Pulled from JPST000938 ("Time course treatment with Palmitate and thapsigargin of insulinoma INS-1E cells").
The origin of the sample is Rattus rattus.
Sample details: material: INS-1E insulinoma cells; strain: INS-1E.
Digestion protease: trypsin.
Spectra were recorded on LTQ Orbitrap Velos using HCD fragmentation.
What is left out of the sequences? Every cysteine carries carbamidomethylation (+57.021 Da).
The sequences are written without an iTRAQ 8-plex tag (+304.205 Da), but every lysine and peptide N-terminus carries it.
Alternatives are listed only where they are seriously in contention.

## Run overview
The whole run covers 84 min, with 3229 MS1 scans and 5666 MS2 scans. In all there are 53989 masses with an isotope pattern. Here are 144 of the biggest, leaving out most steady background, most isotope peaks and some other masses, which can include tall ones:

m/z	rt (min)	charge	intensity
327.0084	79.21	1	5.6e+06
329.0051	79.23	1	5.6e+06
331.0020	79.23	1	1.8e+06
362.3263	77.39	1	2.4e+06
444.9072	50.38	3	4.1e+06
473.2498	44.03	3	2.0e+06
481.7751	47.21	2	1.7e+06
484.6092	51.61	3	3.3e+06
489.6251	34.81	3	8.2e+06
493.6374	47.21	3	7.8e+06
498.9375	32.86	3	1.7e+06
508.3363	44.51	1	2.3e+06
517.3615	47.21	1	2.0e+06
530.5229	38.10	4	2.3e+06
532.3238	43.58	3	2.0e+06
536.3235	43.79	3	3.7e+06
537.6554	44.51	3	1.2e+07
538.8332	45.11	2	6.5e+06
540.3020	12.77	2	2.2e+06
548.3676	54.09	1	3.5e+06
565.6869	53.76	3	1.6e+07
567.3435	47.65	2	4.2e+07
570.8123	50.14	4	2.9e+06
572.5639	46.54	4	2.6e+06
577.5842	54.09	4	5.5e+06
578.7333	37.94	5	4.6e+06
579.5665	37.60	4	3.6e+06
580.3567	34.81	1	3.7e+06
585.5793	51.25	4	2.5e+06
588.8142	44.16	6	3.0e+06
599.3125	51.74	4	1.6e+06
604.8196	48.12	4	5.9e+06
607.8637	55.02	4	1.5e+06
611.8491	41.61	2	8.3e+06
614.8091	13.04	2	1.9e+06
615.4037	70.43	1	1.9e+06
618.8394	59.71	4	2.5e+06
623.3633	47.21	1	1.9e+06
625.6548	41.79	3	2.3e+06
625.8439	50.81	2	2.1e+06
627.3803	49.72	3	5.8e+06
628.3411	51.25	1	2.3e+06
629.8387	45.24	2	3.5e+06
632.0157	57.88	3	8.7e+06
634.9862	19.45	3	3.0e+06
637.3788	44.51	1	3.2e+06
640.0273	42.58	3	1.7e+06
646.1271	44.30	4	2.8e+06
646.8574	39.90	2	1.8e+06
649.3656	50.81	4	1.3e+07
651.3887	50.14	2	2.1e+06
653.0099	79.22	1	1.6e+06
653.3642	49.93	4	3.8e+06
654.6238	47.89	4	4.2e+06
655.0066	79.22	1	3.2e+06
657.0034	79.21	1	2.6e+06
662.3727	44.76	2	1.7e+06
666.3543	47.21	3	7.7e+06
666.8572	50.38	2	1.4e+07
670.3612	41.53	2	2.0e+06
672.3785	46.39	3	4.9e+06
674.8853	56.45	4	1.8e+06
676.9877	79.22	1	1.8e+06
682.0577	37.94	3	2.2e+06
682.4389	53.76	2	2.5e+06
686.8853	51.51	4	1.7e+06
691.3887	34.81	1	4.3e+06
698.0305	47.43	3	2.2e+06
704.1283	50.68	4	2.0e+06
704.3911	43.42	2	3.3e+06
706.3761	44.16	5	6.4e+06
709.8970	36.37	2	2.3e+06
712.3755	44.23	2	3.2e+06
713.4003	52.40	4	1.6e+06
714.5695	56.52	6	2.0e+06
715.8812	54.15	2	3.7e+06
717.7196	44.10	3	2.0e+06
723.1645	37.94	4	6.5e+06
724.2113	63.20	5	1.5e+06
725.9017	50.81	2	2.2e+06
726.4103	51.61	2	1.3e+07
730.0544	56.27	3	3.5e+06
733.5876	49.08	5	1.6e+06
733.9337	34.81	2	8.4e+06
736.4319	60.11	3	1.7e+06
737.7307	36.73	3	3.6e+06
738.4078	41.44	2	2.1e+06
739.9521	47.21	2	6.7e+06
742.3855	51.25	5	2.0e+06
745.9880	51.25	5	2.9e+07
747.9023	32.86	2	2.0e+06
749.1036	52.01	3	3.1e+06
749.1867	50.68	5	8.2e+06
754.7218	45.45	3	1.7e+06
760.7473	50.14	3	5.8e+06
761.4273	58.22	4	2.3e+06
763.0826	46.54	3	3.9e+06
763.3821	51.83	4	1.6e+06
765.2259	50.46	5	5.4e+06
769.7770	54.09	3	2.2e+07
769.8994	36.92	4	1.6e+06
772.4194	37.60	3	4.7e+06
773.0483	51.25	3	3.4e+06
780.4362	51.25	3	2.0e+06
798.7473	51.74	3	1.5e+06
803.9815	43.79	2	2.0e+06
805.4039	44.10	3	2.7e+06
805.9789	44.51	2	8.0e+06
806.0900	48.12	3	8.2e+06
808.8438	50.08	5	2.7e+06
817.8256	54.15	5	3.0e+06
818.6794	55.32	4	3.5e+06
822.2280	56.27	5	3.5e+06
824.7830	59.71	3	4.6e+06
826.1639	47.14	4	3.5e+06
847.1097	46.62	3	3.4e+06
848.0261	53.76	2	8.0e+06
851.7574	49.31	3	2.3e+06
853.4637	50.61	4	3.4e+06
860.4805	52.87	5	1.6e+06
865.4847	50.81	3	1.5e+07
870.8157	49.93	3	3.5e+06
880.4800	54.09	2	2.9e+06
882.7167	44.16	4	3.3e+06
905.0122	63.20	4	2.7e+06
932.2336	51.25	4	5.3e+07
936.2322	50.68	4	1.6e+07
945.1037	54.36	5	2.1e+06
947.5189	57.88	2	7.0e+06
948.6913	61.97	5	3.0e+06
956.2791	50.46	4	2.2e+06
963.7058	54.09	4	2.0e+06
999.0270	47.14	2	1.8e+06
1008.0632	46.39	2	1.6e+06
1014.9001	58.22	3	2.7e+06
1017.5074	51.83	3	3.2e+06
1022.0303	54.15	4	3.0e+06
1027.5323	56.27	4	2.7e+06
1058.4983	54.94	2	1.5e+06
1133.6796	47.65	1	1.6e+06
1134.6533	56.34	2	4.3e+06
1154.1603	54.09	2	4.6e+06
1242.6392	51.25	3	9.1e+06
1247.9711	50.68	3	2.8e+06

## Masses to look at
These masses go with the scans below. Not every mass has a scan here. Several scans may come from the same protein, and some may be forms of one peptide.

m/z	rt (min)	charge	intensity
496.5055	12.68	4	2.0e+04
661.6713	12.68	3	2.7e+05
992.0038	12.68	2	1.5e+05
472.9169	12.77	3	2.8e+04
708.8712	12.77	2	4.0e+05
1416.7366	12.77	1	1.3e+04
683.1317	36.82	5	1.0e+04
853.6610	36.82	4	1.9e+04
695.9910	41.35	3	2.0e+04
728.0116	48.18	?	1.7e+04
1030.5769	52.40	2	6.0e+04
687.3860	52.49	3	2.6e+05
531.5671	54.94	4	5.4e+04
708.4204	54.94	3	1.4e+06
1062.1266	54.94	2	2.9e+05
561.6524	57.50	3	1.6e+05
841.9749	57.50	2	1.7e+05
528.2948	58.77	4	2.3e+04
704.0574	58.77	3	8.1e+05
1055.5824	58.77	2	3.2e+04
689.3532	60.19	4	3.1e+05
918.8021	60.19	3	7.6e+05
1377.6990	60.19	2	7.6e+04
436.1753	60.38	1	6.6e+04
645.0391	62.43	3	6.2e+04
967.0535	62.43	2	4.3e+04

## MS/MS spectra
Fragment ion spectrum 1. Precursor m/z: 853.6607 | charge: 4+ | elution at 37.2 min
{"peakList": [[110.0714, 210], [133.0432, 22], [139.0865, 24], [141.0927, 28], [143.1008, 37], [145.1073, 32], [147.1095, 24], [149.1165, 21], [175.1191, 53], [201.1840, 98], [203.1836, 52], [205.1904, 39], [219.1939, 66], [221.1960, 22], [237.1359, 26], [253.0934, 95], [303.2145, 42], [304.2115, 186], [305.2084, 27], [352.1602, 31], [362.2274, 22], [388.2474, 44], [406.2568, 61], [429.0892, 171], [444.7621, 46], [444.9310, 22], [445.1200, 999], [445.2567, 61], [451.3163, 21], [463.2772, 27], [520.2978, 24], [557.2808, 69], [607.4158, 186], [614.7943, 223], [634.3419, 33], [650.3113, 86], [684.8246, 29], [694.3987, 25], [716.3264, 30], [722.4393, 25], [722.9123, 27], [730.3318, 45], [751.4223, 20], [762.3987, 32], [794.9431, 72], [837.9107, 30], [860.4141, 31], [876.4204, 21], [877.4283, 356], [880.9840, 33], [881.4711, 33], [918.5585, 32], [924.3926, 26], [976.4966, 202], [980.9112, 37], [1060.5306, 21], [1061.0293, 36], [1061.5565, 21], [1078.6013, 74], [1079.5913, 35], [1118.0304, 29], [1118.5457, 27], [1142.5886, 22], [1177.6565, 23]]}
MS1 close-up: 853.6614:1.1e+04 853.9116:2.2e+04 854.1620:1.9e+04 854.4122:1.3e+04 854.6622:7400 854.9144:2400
Suggested sequence: TGGNQDVHDACQGDSGGPLVCM(+15.99)IDKR
Assignment confidence: confident
Lower-ranked matches: none in contention
Source protein: Tissue-type plasminogen activator (Plat, P19637, Rattus norvegicus)
Marked peaks: 110.07 -> immonium H | 133.04 -> immonium C(cam) | 175.12 -> y1 | 237.14 -> internal-VH | 253.09 -> internal-HD | 304.21 -> y2^2+ | 305.21 -> cleaved tag | 352.16 -> internal-DVH | 406.26 -> b1 | 463.28 -> b2 | 520.30 -> b3 | 557.28 -> b8^2+ | 607.42 -> y2 | 614.79 -> b9^2+ | 634.34 -> b4 | 650.31 -> b10^2+ | 722.44 -> y3 | 730.33 -> b11^2+ | 762.40 -> b5 | 877.43 -> b6 | 918.56 -> y5-64 | 976.50 -> b7 | 980.91 -> b17^2+ | 1078.60 -> y6-64 | 1079.59 -> y6-64 M+1 | 1142.59 -> y6 | 1177.66 -> y7-64

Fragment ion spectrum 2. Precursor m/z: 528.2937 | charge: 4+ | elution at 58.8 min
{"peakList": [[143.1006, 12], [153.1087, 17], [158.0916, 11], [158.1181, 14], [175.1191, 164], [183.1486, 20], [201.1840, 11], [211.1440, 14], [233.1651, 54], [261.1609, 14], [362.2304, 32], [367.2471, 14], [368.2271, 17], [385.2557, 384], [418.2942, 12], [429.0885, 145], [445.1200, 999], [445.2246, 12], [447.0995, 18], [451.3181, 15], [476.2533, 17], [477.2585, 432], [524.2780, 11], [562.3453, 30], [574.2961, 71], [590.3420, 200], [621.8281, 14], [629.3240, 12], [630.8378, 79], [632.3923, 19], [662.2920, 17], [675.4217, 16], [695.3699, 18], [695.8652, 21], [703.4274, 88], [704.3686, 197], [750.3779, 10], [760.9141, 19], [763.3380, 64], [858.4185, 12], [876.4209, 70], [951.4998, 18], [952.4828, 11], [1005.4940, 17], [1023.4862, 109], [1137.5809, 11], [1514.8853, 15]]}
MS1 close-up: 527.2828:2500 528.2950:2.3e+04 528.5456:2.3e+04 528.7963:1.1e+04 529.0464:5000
Suggested sequence: GDLLFLTNFREDPIR
Assignment confidence: confident
Lower-ranked matches: none in contention
Source protein: Signal peptidase complex catalytic subunit SEC11C (Sec11c, Q9WTR7, Rattus norvegicus)
Marked peaks: 158.09 -> y1-17 | 175.12 -> y1 | 183.15 -> internal-PI-28 | 211.14 -> internal-PI | 233.17 -> internal-LF-28 | 261.16 -> internal-LF | 362.23 -> b1 | 367.25 -> y3-18 | 368.23 -> y3-17 | 385.26 -> y3 | 476.25 -> internal-FLTN | 477.26 -> b2 | 562.35 -> a3 | 574.30 -> y9^2+ | 590.34 -> b3 | 621.83 -> y10-18^2+ | 629.32 -> y5 | 630.84 -> y10^2+ | 695.37 -> y11-18^2+ | 695.87 -> y11-17^2+ | 703.43 -> b4 | 704.37 -> y11^2+ | 760.91 -> y12^2+

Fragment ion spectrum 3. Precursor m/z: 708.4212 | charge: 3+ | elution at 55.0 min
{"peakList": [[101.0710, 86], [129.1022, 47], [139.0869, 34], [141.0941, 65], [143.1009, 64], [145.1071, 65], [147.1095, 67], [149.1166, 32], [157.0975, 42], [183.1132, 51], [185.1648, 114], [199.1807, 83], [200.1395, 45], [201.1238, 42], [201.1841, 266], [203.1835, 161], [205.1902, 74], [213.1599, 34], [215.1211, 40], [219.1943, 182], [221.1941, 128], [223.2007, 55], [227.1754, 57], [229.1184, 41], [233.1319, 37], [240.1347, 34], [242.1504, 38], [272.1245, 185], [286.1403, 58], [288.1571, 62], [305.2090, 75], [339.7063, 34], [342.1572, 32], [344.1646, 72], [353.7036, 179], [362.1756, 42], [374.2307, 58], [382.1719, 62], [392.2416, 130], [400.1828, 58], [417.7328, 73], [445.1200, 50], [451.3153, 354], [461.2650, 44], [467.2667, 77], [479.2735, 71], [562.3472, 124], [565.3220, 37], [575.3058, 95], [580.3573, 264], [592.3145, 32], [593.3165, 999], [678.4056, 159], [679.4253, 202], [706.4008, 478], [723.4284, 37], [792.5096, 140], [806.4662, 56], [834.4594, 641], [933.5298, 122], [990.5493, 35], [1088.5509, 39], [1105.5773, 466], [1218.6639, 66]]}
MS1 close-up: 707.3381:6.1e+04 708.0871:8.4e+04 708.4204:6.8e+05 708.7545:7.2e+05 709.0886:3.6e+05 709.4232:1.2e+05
Suggested sequence: SSNIQVGDLILVEK
Assignment confidence: confident
Lower-ranked matches: none in contention
Source protein: Phospholipid-transporting ATPase (Atp9a, A0A8I6GI47, Rattus norvegicus)
Marked peaks: 101.07 -> immonium Q | 129.10 -> internal-VG-28 | 157.10 -> internal-VG | 185.16 -> internal-LV-28 | 199.18 -> internal-LI-28 | 201.12 -> internal-DL-28 | 213.16 -> internal-LV | 227.18 -> internal-LI | 229.12 -> internal-DL | 242.15 -> internal-IQ | 272.12 -> internal-VGD | 286.14 -> internal-GDL | 305.21 -> cleaved tag | 392.24 -> b1 | 400.18 -> internal-QVGD | 451.32 -> y1 | 461.27 -> b2-18 | 479.27 -> b2 | 562.35 -> y2-18 | 565.32 -> a3 | 575.31 -> b3-18 | 580.36 -> y2 | 593.32 -> b3 | 678.41 -> a4 | 679.43 -> y3 | 706.40 -> b4 | 792.51 -> y4 | 806.47 -> a5 | 834.46 -> b5 | 933.53 -> b6 | 990.55 -> b7 | 1088.55 -> b8-17 | 1105.58 -> b8 | 1218.66 -> b9

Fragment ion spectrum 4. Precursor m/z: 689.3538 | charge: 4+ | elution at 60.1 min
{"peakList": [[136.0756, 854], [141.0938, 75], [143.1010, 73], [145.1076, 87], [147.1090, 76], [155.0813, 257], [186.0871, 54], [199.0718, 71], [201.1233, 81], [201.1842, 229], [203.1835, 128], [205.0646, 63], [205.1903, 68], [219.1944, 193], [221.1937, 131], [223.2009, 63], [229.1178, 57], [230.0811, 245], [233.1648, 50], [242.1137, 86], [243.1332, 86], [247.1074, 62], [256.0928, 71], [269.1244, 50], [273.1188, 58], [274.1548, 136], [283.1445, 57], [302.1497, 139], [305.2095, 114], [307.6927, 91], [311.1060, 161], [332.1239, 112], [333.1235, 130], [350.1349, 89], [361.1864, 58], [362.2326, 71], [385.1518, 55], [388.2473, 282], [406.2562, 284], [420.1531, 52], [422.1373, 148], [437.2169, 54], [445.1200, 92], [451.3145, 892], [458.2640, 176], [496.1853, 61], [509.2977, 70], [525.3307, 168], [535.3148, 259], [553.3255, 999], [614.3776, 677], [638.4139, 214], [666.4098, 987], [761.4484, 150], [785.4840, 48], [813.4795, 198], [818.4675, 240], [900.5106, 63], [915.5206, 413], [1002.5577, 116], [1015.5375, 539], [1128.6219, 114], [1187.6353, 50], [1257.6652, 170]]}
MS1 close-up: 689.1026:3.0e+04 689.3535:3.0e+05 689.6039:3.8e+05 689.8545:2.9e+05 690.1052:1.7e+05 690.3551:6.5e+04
Suggested sequence: TFIFSDLEYM(+15.99)GQSPGFYK
Assignment confidence: confident
Lower-ranked matches: none in contention
Source protein: Tryptophan--tRNA ligase, cytoplasmic (Wars1, Q6P7B0, Rattus norvegicus)
Marked peaks: 136.08 -> immonium Y | 155.08 -> internal-PG | 186.09 -> internal-GQ | 201.12 -> internal-DL-28 | 205.06 -> internal-M(+15.99)G | 229.12 -> internal-DL | 242.11 -> internal-SPG | 243.13 -> internal-LE | 273.12 -> internal-GQS | 302.15 -> internal-PGF | 305.21 -> cleaved tag | 307.69 -> y2^2+ | 311.11 -> internal-YM(+15.99) | 332.12 -> internal-FSD-18 | 333.12 -> internal-M(+15.99)GQ | 350.13 -> internal-FSD | 406.26 -> b1 | 420.15 -> internal-M(+15.99)GQS | 451.31 -> y1 | 458.26 -> y5^2+ | 496.19 -> internal-YM(+15.99)GQ | 525.33 -> a2 | 535.31 -> b2-18 | 553.33 -> b2 | 614.38 -> y2 | 638.41 -> a3 | 666.41 -> b3 | 761.45 -> y3 | 785.48 -> a4 | 813.48 -> b4 | 818.47 -> y4 | 900.51 -> b5 | 915.52 -> y5 | 1002.56 -> y6 | 1015.54 -> b6 | 1128.62 -> b7 | 1187.64 -> y8 | 1257.67 -> b8

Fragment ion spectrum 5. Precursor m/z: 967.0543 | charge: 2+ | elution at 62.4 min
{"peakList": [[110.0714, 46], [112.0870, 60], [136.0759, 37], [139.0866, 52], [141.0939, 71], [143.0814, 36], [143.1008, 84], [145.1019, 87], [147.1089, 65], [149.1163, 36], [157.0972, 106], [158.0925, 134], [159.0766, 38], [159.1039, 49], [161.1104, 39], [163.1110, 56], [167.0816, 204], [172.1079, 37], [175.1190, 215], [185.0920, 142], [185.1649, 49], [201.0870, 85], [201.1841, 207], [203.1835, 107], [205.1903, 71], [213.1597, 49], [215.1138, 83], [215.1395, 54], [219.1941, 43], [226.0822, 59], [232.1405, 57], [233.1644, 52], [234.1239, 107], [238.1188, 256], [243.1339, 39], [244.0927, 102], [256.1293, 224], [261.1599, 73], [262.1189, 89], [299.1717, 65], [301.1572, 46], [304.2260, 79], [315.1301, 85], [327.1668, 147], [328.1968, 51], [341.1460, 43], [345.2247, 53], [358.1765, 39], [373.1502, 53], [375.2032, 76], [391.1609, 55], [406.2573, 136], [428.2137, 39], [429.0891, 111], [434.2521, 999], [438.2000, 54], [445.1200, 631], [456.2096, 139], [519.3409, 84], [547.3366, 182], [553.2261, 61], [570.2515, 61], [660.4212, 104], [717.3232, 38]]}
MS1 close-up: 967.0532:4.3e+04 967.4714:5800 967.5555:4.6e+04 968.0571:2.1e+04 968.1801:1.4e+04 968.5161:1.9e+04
Suggested sequence: ELLPSAAENFLVLGR
Assignment confidence: probable
Lower-ranked matches: none in contention
Source protein: IQ calmodulin-binding motif-containing protein 1 (Iqcb1, A0A8I5ZLP5, Rattus norvegicus)
Marked peaks: 112.09 -> immonium R-17 | 158.09 -> y1-17 | 175.12 -> y1 | 215.11 -> y2-17 | 232.14 -> y2 | 238.12 -> internal-PSA-18 | 256.13 -> internal-PSA | 315.13 -> internal-AEN | 327.17 -> internal-PSAA | 328.20 -> y3-17 | 345.22 -> y3 | 373.15 -> internal-ENF-18 | 375.20 -> internal-NFL | 391.16 -> internal-ENF | 406.26 -> a1 | 434.25 -> b1 | 456.21 -> internal-PSAAE | 519.34 -> a2 | 547.34 -> b2 | 570.25 -> internal-PSAAEN | 660.42 -> b3

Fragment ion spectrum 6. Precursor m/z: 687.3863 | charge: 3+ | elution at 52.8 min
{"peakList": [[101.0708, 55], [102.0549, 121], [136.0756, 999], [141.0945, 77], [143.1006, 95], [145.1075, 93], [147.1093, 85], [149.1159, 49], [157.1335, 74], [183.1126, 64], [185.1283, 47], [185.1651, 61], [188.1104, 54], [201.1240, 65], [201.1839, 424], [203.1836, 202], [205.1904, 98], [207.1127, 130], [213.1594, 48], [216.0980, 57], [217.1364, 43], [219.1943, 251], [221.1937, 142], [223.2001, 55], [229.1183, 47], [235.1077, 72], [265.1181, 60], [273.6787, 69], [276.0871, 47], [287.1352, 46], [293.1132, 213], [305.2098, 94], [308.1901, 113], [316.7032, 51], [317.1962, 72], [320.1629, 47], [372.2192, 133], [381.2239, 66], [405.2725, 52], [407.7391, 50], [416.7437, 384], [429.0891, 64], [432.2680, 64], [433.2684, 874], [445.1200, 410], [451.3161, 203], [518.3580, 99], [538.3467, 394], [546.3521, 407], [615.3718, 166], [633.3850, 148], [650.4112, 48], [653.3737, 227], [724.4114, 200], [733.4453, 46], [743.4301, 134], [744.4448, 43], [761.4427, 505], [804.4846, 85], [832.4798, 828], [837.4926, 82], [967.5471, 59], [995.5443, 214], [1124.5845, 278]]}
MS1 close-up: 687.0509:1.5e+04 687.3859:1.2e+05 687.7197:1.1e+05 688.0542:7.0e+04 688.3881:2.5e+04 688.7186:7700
Suggested sequence: QISQAYEVLADSK
Assignment confidence: confident
Lower-ranked matches: none in contention
Source protein: DnaJ homolog subfamily A member 1 (Dnaja1, P63036, Rattus norvegicus)
Marked peaks: 101.07 -> immonium Q | 102.05 -> immonium E | 136.08 -> immonium Y | 157.13 -> internal-LA-28 | 183.11 -> internal-IS-18 | 185.13 -> internal-LA | 185.17 -> internal-VL-28 | 201.12 -> internal-IS | 207.11 -> internal-AY-28 | 213.16 -> internal-VL | 216.10 -> internal-SQ | 229.12 -> internal-EV | 235.11 -> internal-AY | 265.12 -> internal-YE-28 | 287.14 -> internal-SQA | 293.11 -> internal-YE | 305.21 -> cleaved tag | 405.27 -> a1 | 433.27 -> b1 | 451.32 -> y1 | 518.36 -> a2 | 538.35 -> y2 | 546.35 -> b2 | 615.37 -> b3-18 | 633.39 -> b3 | 653.37 -> y3 | 724.41 -> y4 | 733.45 -> a4 | 743.43 -> b4-18 | 744.44 -> b4-18 M+1 | 761.44 -> b4 | 804.48 -> a5 | 832.48 -> b5 | 837.49 -> y5 | 967.55 -> a6 | 995.54 -> b6 | 1124.58 -> b7

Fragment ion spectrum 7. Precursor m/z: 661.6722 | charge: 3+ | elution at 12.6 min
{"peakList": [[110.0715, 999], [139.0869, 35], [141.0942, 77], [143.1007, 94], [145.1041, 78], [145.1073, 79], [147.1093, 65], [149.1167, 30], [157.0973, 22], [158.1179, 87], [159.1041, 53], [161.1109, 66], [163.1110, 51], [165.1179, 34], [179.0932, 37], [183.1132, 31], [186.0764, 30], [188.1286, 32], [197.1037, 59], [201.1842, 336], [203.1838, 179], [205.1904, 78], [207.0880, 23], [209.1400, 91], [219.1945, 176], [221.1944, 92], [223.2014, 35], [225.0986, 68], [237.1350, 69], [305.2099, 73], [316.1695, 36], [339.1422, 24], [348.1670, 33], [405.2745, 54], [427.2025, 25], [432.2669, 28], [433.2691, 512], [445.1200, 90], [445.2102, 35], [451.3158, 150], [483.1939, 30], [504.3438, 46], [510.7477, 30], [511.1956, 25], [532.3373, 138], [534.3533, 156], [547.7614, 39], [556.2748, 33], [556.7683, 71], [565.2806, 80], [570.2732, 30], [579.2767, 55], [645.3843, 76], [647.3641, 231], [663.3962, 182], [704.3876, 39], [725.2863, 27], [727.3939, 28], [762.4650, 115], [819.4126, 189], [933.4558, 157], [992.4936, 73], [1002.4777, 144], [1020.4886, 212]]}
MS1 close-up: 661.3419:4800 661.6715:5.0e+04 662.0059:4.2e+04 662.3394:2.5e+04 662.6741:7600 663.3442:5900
Suggested sequence: QVDGDNSHVEM(+15.99)K
Assignment confidence: confident
Lower-ranked matches: none in contention
Source protein: Transferrin receptor protein 1 (Tfrc, Q99376, Rattus norvegicus)
Marked peaks: 110.07 -> immonium H | 197.10 -> internal-SH-28 | 207.09 -> internal-SH-18 | 209.14 -> internal-HV-28 | 225.10 -> internal-SH | 237.14 -> internal-HV | 305.21 -> cleaved tag | 339.14 -> internal-NSH | 405.27 -> a1 | 433.27 -> b1 | 451.32 -> y1 | 504.34 -> a2 | 532.34 -> b2 | 534.35 -> y2-64 | 570.27 -> b8-18^2+ | 579.28 -> b8^2+ | 647.36 -> b3 | 663.40 -> y3-64 | 704.39 -> b4 | 727.39 -> y3 | 762.47 -> y4-64 | 819.41 -> b5 | 933.46 -> b6 | 992.49 -> a7 | 1002.48 -> b7-18 | 1020.49 -> b7

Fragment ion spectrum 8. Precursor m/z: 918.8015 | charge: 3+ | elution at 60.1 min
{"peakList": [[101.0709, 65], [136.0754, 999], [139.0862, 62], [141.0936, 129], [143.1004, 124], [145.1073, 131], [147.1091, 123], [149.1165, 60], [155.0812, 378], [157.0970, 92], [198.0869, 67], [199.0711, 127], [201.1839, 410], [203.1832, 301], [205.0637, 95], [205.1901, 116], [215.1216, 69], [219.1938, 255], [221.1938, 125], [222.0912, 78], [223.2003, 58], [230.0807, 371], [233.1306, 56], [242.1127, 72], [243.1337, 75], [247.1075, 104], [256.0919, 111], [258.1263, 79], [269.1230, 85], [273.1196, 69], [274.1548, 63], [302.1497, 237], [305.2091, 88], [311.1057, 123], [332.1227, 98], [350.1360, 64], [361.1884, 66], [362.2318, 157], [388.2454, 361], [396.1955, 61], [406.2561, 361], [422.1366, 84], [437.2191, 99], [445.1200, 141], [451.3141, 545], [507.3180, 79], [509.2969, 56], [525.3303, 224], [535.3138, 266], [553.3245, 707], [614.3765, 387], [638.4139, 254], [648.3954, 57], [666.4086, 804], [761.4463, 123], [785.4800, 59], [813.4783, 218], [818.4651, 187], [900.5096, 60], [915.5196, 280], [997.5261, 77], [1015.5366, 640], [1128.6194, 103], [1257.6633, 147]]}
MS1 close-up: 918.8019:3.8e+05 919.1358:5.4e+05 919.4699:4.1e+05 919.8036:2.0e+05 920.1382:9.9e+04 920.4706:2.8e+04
The same neutral mass as scan 4, in a different charge state and at about the same time. Recurring here: scan 4's b6, b7, b8, y1, y2, y3, y4 and y5.
Suggested sequence: TFIFSDLEYM(+15.99)GQSPGFYK
Assignment confidence: confident
Lower-ranked matches: none in contention
Source protein: Tryptophan--tRNA ligase, cytoplasmic (Wars1, Q6P7B0, Rattus norvegicus)
Marked peaks: 101.07 -> immonium Q | 136.08 -> immonium Y | 155.08 -> internal-PG | 205.06 -> internal-M(+15.99)G | 242.11 -> internal-SPG | 243.13 -> internal-LE | 273.12 -> internal-GQS | 302.15 -> internal-PGF | 305.21 -> cleaved tag | 311.11 -> internal-YM(+15.99) | 332.12 -> internal-FSD-18 | 350.14 -> internal-FSD | 406.26 -> b1 | 451.31 -> y1 | 525.33 -> a2 | 535.31 -> b2-18 | 553.32 -> b2 | 614.38 -> y2 | 638.41 -> a3 | 648.40 -> b3-18 | 666.41 -> b3 | 761.45 -> y3 | 785.48 -> a4 | 813.48 -> b4 | 818.47 -> y4 | 900.51 -> b5 | 915.52 -> y5 | 997.53 -> b6-18 | 1015.54 -> b6 | 1128.62 -> b7 | 1257.66 -> b8

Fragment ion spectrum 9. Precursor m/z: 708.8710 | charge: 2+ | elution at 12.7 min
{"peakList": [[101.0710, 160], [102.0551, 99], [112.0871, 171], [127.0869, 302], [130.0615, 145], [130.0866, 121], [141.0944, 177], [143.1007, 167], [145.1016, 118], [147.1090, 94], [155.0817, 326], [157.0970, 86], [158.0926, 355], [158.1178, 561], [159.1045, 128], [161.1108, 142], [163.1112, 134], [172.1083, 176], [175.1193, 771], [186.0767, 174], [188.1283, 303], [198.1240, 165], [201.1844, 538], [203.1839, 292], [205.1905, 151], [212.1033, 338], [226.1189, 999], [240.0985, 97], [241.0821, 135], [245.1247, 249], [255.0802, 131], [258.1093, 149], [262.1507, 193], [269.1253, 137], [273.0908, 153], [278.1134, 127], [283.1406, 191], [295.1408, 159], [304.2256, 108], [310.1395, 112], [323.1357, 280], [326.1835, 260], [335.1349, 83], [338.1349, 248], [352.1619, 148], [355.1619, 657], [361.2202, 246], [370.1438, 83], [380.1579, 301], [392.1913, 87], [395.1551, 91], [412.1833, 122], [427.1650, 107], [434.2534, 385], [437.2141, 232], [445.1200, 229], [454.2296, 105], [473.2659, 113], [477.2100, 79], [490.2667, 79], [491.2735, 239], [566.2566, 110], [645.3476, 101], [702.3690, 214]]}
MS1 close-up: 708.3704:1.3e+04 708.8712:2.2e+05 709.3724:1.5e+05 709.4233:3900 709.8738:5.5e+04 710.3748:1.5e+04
Suggested sequence: EGPGGPQEVSR
Assignment confidence: confident
Lower-ranked matches: none in contention
Source protein: non-specific serine/threonine protein kinase (Pak4, F7FL63, Rattus norvegicus)
Marked peaks: 101.07 -> immonium Q | 102.06 -> immonium E | 112.09 -> immonium R-17 | 158.09 -> y1-17 | 175.12 -> y1 | 212.10 -> internal-GPG | 245.12 -> y2-17 | 262.15 -> y2 | 269.13 -> internal-GPGG | 283.14 -> internal-GPQ | 355.16 -> internal-PQE | 361.22 -> y3 | 412.18 -> internal-GPQE | 434.25 -> b1 | 437.21 -> internal-PGGPQ | 454.23 -> internal-PQEV | 473.27 -> b2-18 | 490.27 -> y4 | 491.27 -> b2 | 566.26 -> internal-PGGPQE | 645.35 -> b4 | 702.37 -> b5

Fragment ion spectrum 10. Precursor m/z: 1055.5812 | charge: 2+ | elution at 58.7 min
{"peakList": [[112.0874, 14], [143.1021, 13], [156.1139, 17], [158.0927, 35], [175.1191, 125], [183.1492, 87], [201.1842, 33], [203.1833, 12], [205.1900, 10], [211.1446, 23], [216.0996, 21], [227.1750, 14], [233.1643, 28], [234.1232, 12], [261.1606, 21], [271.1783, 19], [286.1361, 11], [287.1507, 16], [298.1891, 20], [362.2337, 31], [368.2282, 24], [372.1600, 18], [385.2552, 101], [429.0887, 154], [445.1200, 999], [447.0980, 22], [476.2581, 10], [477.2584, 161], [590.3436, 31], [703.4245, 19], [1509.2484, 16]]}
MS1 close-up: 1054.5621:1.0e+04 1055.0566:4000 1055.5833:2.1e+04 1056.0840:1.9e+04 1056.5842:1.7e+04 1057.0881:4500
The same neutral mass as scan 2, in a different charge state and at about the same time. The peaks in common include that scan's b1, b2, b3, b4, y1 and y3.
Suggested sequence: GDLLFLTNFREDPIR
Assignment confidence: probable
Lower-ranked matches: none in contention
Source protein: Signal peptidase complex catalytic subunit SEC11C (Sec11c, Q9WTR7, Rattus norvegicus)
Marked peaks: 112.09 -> immonium R-17 | 158.09 -> y1-17 | 175.12 -> y1 | 271.18 -> y2-17 | 362.23 -> b1 | 368.23 -> y3-17 | 385.26 -> y3 | 477.26 -> b2 | 590.34 -> b3 | 703.42 -> b4

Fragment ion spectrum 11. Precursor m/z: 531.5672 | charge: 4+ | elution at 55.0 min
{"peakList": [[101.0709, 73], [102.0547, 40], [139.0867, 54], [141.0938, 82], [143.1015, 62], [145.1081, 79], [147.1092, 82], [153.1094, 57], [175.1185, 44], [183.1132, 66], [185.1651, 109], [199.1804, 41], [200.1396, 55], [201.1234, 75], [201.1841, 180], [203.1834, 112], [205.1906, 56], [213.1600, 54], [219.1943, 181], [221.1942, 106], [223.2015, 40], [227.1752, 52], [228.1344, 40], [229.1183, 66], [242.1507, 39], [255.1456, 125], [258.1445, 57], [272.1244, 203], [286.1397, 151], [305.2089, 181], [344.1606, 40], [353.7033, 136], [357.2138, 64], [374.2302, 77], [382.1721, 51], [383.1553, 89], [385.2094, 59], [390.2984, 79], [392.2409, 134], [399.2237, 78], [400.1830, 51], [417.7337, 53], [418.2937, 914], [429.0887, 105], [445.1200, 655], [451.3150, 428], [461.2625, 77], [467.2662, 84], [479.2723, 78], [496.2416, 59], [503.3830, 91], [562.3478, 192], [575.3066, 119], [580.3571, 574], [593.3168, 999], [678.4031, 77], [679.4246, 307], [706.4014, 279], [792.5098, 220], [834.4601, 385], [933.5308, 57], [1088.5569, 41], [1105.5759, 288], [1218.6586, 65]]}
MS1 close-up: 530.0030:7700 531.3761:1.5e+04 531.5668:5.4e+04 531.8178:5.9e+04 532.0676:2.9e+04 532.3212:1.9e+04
The same neutral mass as scan 3, at another charge and at about the same time. Shared peaks include scan 3's b5, b6, b8, b9, y1, y2, y3 and y4.
Suggested sequence: SSNIQVGDLILVEK
Assignment confidence: confident
Lower-ranked matches: none in contention
Source protein: Phospholipid-transporting ATPase (Atp9a, A0A8I6GI47, Rattus norvegicus)
Marked peaks: 101.07 -> immonium Q | 102.05 -> immonium E | 185.17 -> internal-LV-28 | 199.18 -> internal-LI-28 | 200.14 -> internal-NI-28 | 201.12 -> internal-DL-28 | 213.16 -> internal-LV | 227.18 -> internal-LI | 228.13 -> internal-NI | 229.12 -> internal-DL | 242.15 -> internal-IQ | 272.12 -> internal-VGD | 286.14 -> internal-GDL | 305.21 -> cleaved tag | 385.21 -> internal-VGDL | 392.24 -> b1 | 399.22 -> internal-GDLI | 400.18 -> internal-QVGD | 451.32 -> y1 | 461.26 -> b2-18 | 479.27 -> b2 | 562.35 -> y2-18 | 575.31 -> b3-18 | 580.36 -> y2 | 593.32 -> b3 | 678.40 -> a4 | 679.42 -> y3 | 706.40 -> b4 | 792.51 -> y4 | 834.46 -> b5 | 933.53 -> b6 | 1088.56 -> b8-17 | 1105.58 -> b8 | 1218.66 -> b9

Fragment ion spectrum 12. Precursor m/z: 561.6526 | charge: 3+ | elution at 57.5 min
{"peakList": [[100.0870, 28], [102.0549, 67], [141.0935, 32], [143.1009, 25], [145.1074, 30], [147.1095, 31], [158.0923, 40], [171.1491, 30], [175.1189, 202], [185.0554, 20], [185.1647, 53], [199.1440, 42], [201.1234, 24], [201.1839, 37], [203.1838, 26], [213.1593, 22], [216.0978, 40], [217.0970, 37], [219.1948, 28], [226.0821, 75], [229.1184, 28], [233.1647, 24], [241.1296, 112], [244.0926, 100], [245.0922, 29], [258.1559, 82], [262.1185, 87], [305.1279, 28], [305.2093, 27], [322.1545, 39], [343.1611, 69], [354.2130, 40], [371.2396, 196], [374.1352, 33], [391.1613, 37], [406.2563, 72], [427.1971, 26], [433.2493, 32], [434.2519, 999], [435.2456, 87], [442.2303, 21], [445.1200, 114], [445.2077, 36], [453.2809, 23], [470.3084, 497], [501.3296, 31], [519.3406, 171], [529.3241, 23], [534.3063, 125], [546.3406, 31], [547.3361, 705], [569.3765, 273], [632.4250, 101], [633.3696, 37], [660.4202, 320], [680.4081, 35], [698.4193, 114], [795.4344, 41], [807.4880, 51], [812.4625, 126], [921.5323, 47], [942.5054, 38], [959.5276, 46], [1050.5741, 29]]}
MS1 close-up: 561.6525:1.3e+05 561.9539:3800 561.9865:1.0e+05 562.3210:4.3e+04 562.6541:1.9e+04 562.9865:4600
Suggested sequence: ELLFNEVVIM(+15.99)R
Assignment confidence: confident
Lower-ranked matches: none in contention
Source protein: non-specific serine/threonine protein kinase (Pak4, F7FL63, Rattus norvegicus)
Marked peaks: 102.05 -> immonium E | 158.09 -> y1-17 | 171.15 -> internal-VV-28 | 175.12 -> y1 | 185.16 -> internal-VI-28 | 199.14 -> internal-VV | 201.12 -> internal-EV-28 | 213.16 -> internal-VI | 216.10 -> internal-NE-28 | 226.08 -> internal-NE-18 | 229.12 -> internal-EV | 244.09 -> internal-NE | 245.09 -> internal-NE M+1 | 258.16 -> y2-64 | 262.12 -> internal-FN | 305.13 -> y2-17 | 305.21 -> cleaved tag | 322.15 -> y2 | 343.16 -> internal-NEV | 371.24 -> y3-64 | 391.16 -> internal-FNE | 406.26 -> a1 | 434.25 -> b1 | 435.25 -> y3 | 442.23 -> internal-NEVV | 470.31 -> y4-64 | 519.34 -> a2 | 529.32 -> b2-18 | 534.31 -> y4 | 547.34 -> b2 | 569.38 -> y5-64 | 632.43 -> a3 | 633.37 -> y5 | 660.42 -> b3 | 698.42 -> y6-64 | 807.49 -> b4 | 812.46 -> y7-64 | 921.53 -> b5 | 959.53 -> y8-64 | 1050.57 -> b6

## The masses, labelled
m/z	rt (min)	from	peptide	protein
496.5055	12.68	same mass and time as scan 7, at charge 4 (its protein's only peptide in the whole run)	QVDGDNSHVEM(+15.99)K	Tfrc (rests on one peptide)
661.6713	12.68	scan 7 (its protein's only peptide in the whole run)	QVDGDNSHVEM(+15.99)K	Tfrc (rests on one peptide)
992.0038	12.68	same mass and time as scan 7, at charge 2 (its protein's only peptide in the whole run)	QVDGDNSHVEM(+15.99)K	Tfrc (rests on one peptide)
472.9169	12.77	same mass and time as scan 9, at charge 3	EGPGGPQEVSR	Pak4
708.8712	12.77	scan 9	EGPGGPQEVSR	Pak4
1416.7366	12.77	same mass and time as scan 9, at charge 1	EGPGGPQEVSR	Pak4
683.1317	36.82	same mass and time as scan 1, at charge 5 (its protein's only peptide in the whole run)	TGGNQDVHDACQGDSGGPLVCM(+15.99)IDKR	Plat (rests on one peptide)
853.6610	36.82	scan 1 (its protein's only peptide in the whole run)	TGGNQDVHDACQGDSGGPLVCM(+15.99)IDKR	Plat (rests on one peptide)
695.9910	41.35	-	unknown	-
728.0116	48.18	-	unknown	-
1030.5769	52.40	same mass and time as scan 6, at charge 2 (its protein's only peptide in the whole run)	QISQAYEVLADSK	Dnaja1 (rests on one peptide)
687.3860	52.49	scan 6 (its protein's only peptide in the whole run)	QISQAYEVLADSK	Dnaja1 (rests on one peptide)
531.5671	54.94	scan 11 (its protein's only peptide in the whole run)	SSNIQVGDLILVEK	Atp9a (rests on one peptide)
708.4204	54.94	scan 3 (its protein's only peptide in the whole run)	SSNIQVGDLILVEK	Atp9a (rests on one peptide)
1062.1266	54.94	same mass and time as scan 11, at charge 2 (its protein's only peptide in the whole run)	SSNIQVGDLILVEK	Atp9a (rests on one peptide)
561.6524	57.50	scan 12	ELLFNEVVIM(+15.99)R	Pak4
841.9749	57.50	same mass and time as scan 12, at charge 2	ELLFNEVVIM(+15.99)R	Pak4
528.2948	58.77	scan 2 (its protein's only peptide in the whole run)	GDLLFLTNFREDPIR	Sec11c (rests on one peptide)
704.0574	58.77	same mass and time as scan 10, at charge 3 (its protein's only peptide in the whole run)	GDLLFLTNFREDPIR	Sec11c (rests on one peptide)
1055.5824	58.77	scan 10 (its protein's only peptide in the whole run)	GDLLFLTNFREDPIR	Sec11c (rests on one peptide)
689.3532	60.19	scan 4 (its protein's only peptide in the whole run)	TFIFSDLEYM(+15.99)GQSPGFYK	Wars1 (rests on one peptide)
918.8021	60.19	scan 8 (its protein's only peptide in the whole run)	TFIFSDLEYM(+15.99)GQSPGFYK	Wars1 (rests on one peptide)
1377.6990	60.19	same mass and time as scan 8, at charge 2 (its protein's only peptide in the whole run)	TFIFSDLEYM(+15.99)GQSPGFYK	Wars1 (rests on one peptide)
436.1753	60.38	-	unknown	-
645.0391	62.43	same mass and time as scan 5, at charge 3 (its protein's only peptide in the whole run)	ELLPSAAENFLVLGR	Iqcb1 (rests on one peptide)
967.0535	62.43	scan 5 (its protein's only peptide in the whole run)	ELLPSAAENFLVLGR	Iqcb1 (rests on one peptide)

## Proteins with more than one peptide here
- Scans 9 and 12: 2 peptides of non-specific serine/threonine protein kinase (Pak4, F7FL63, Rattus norvegicus). These scans cover residues 165-175 and 363-373 of its 593 residues.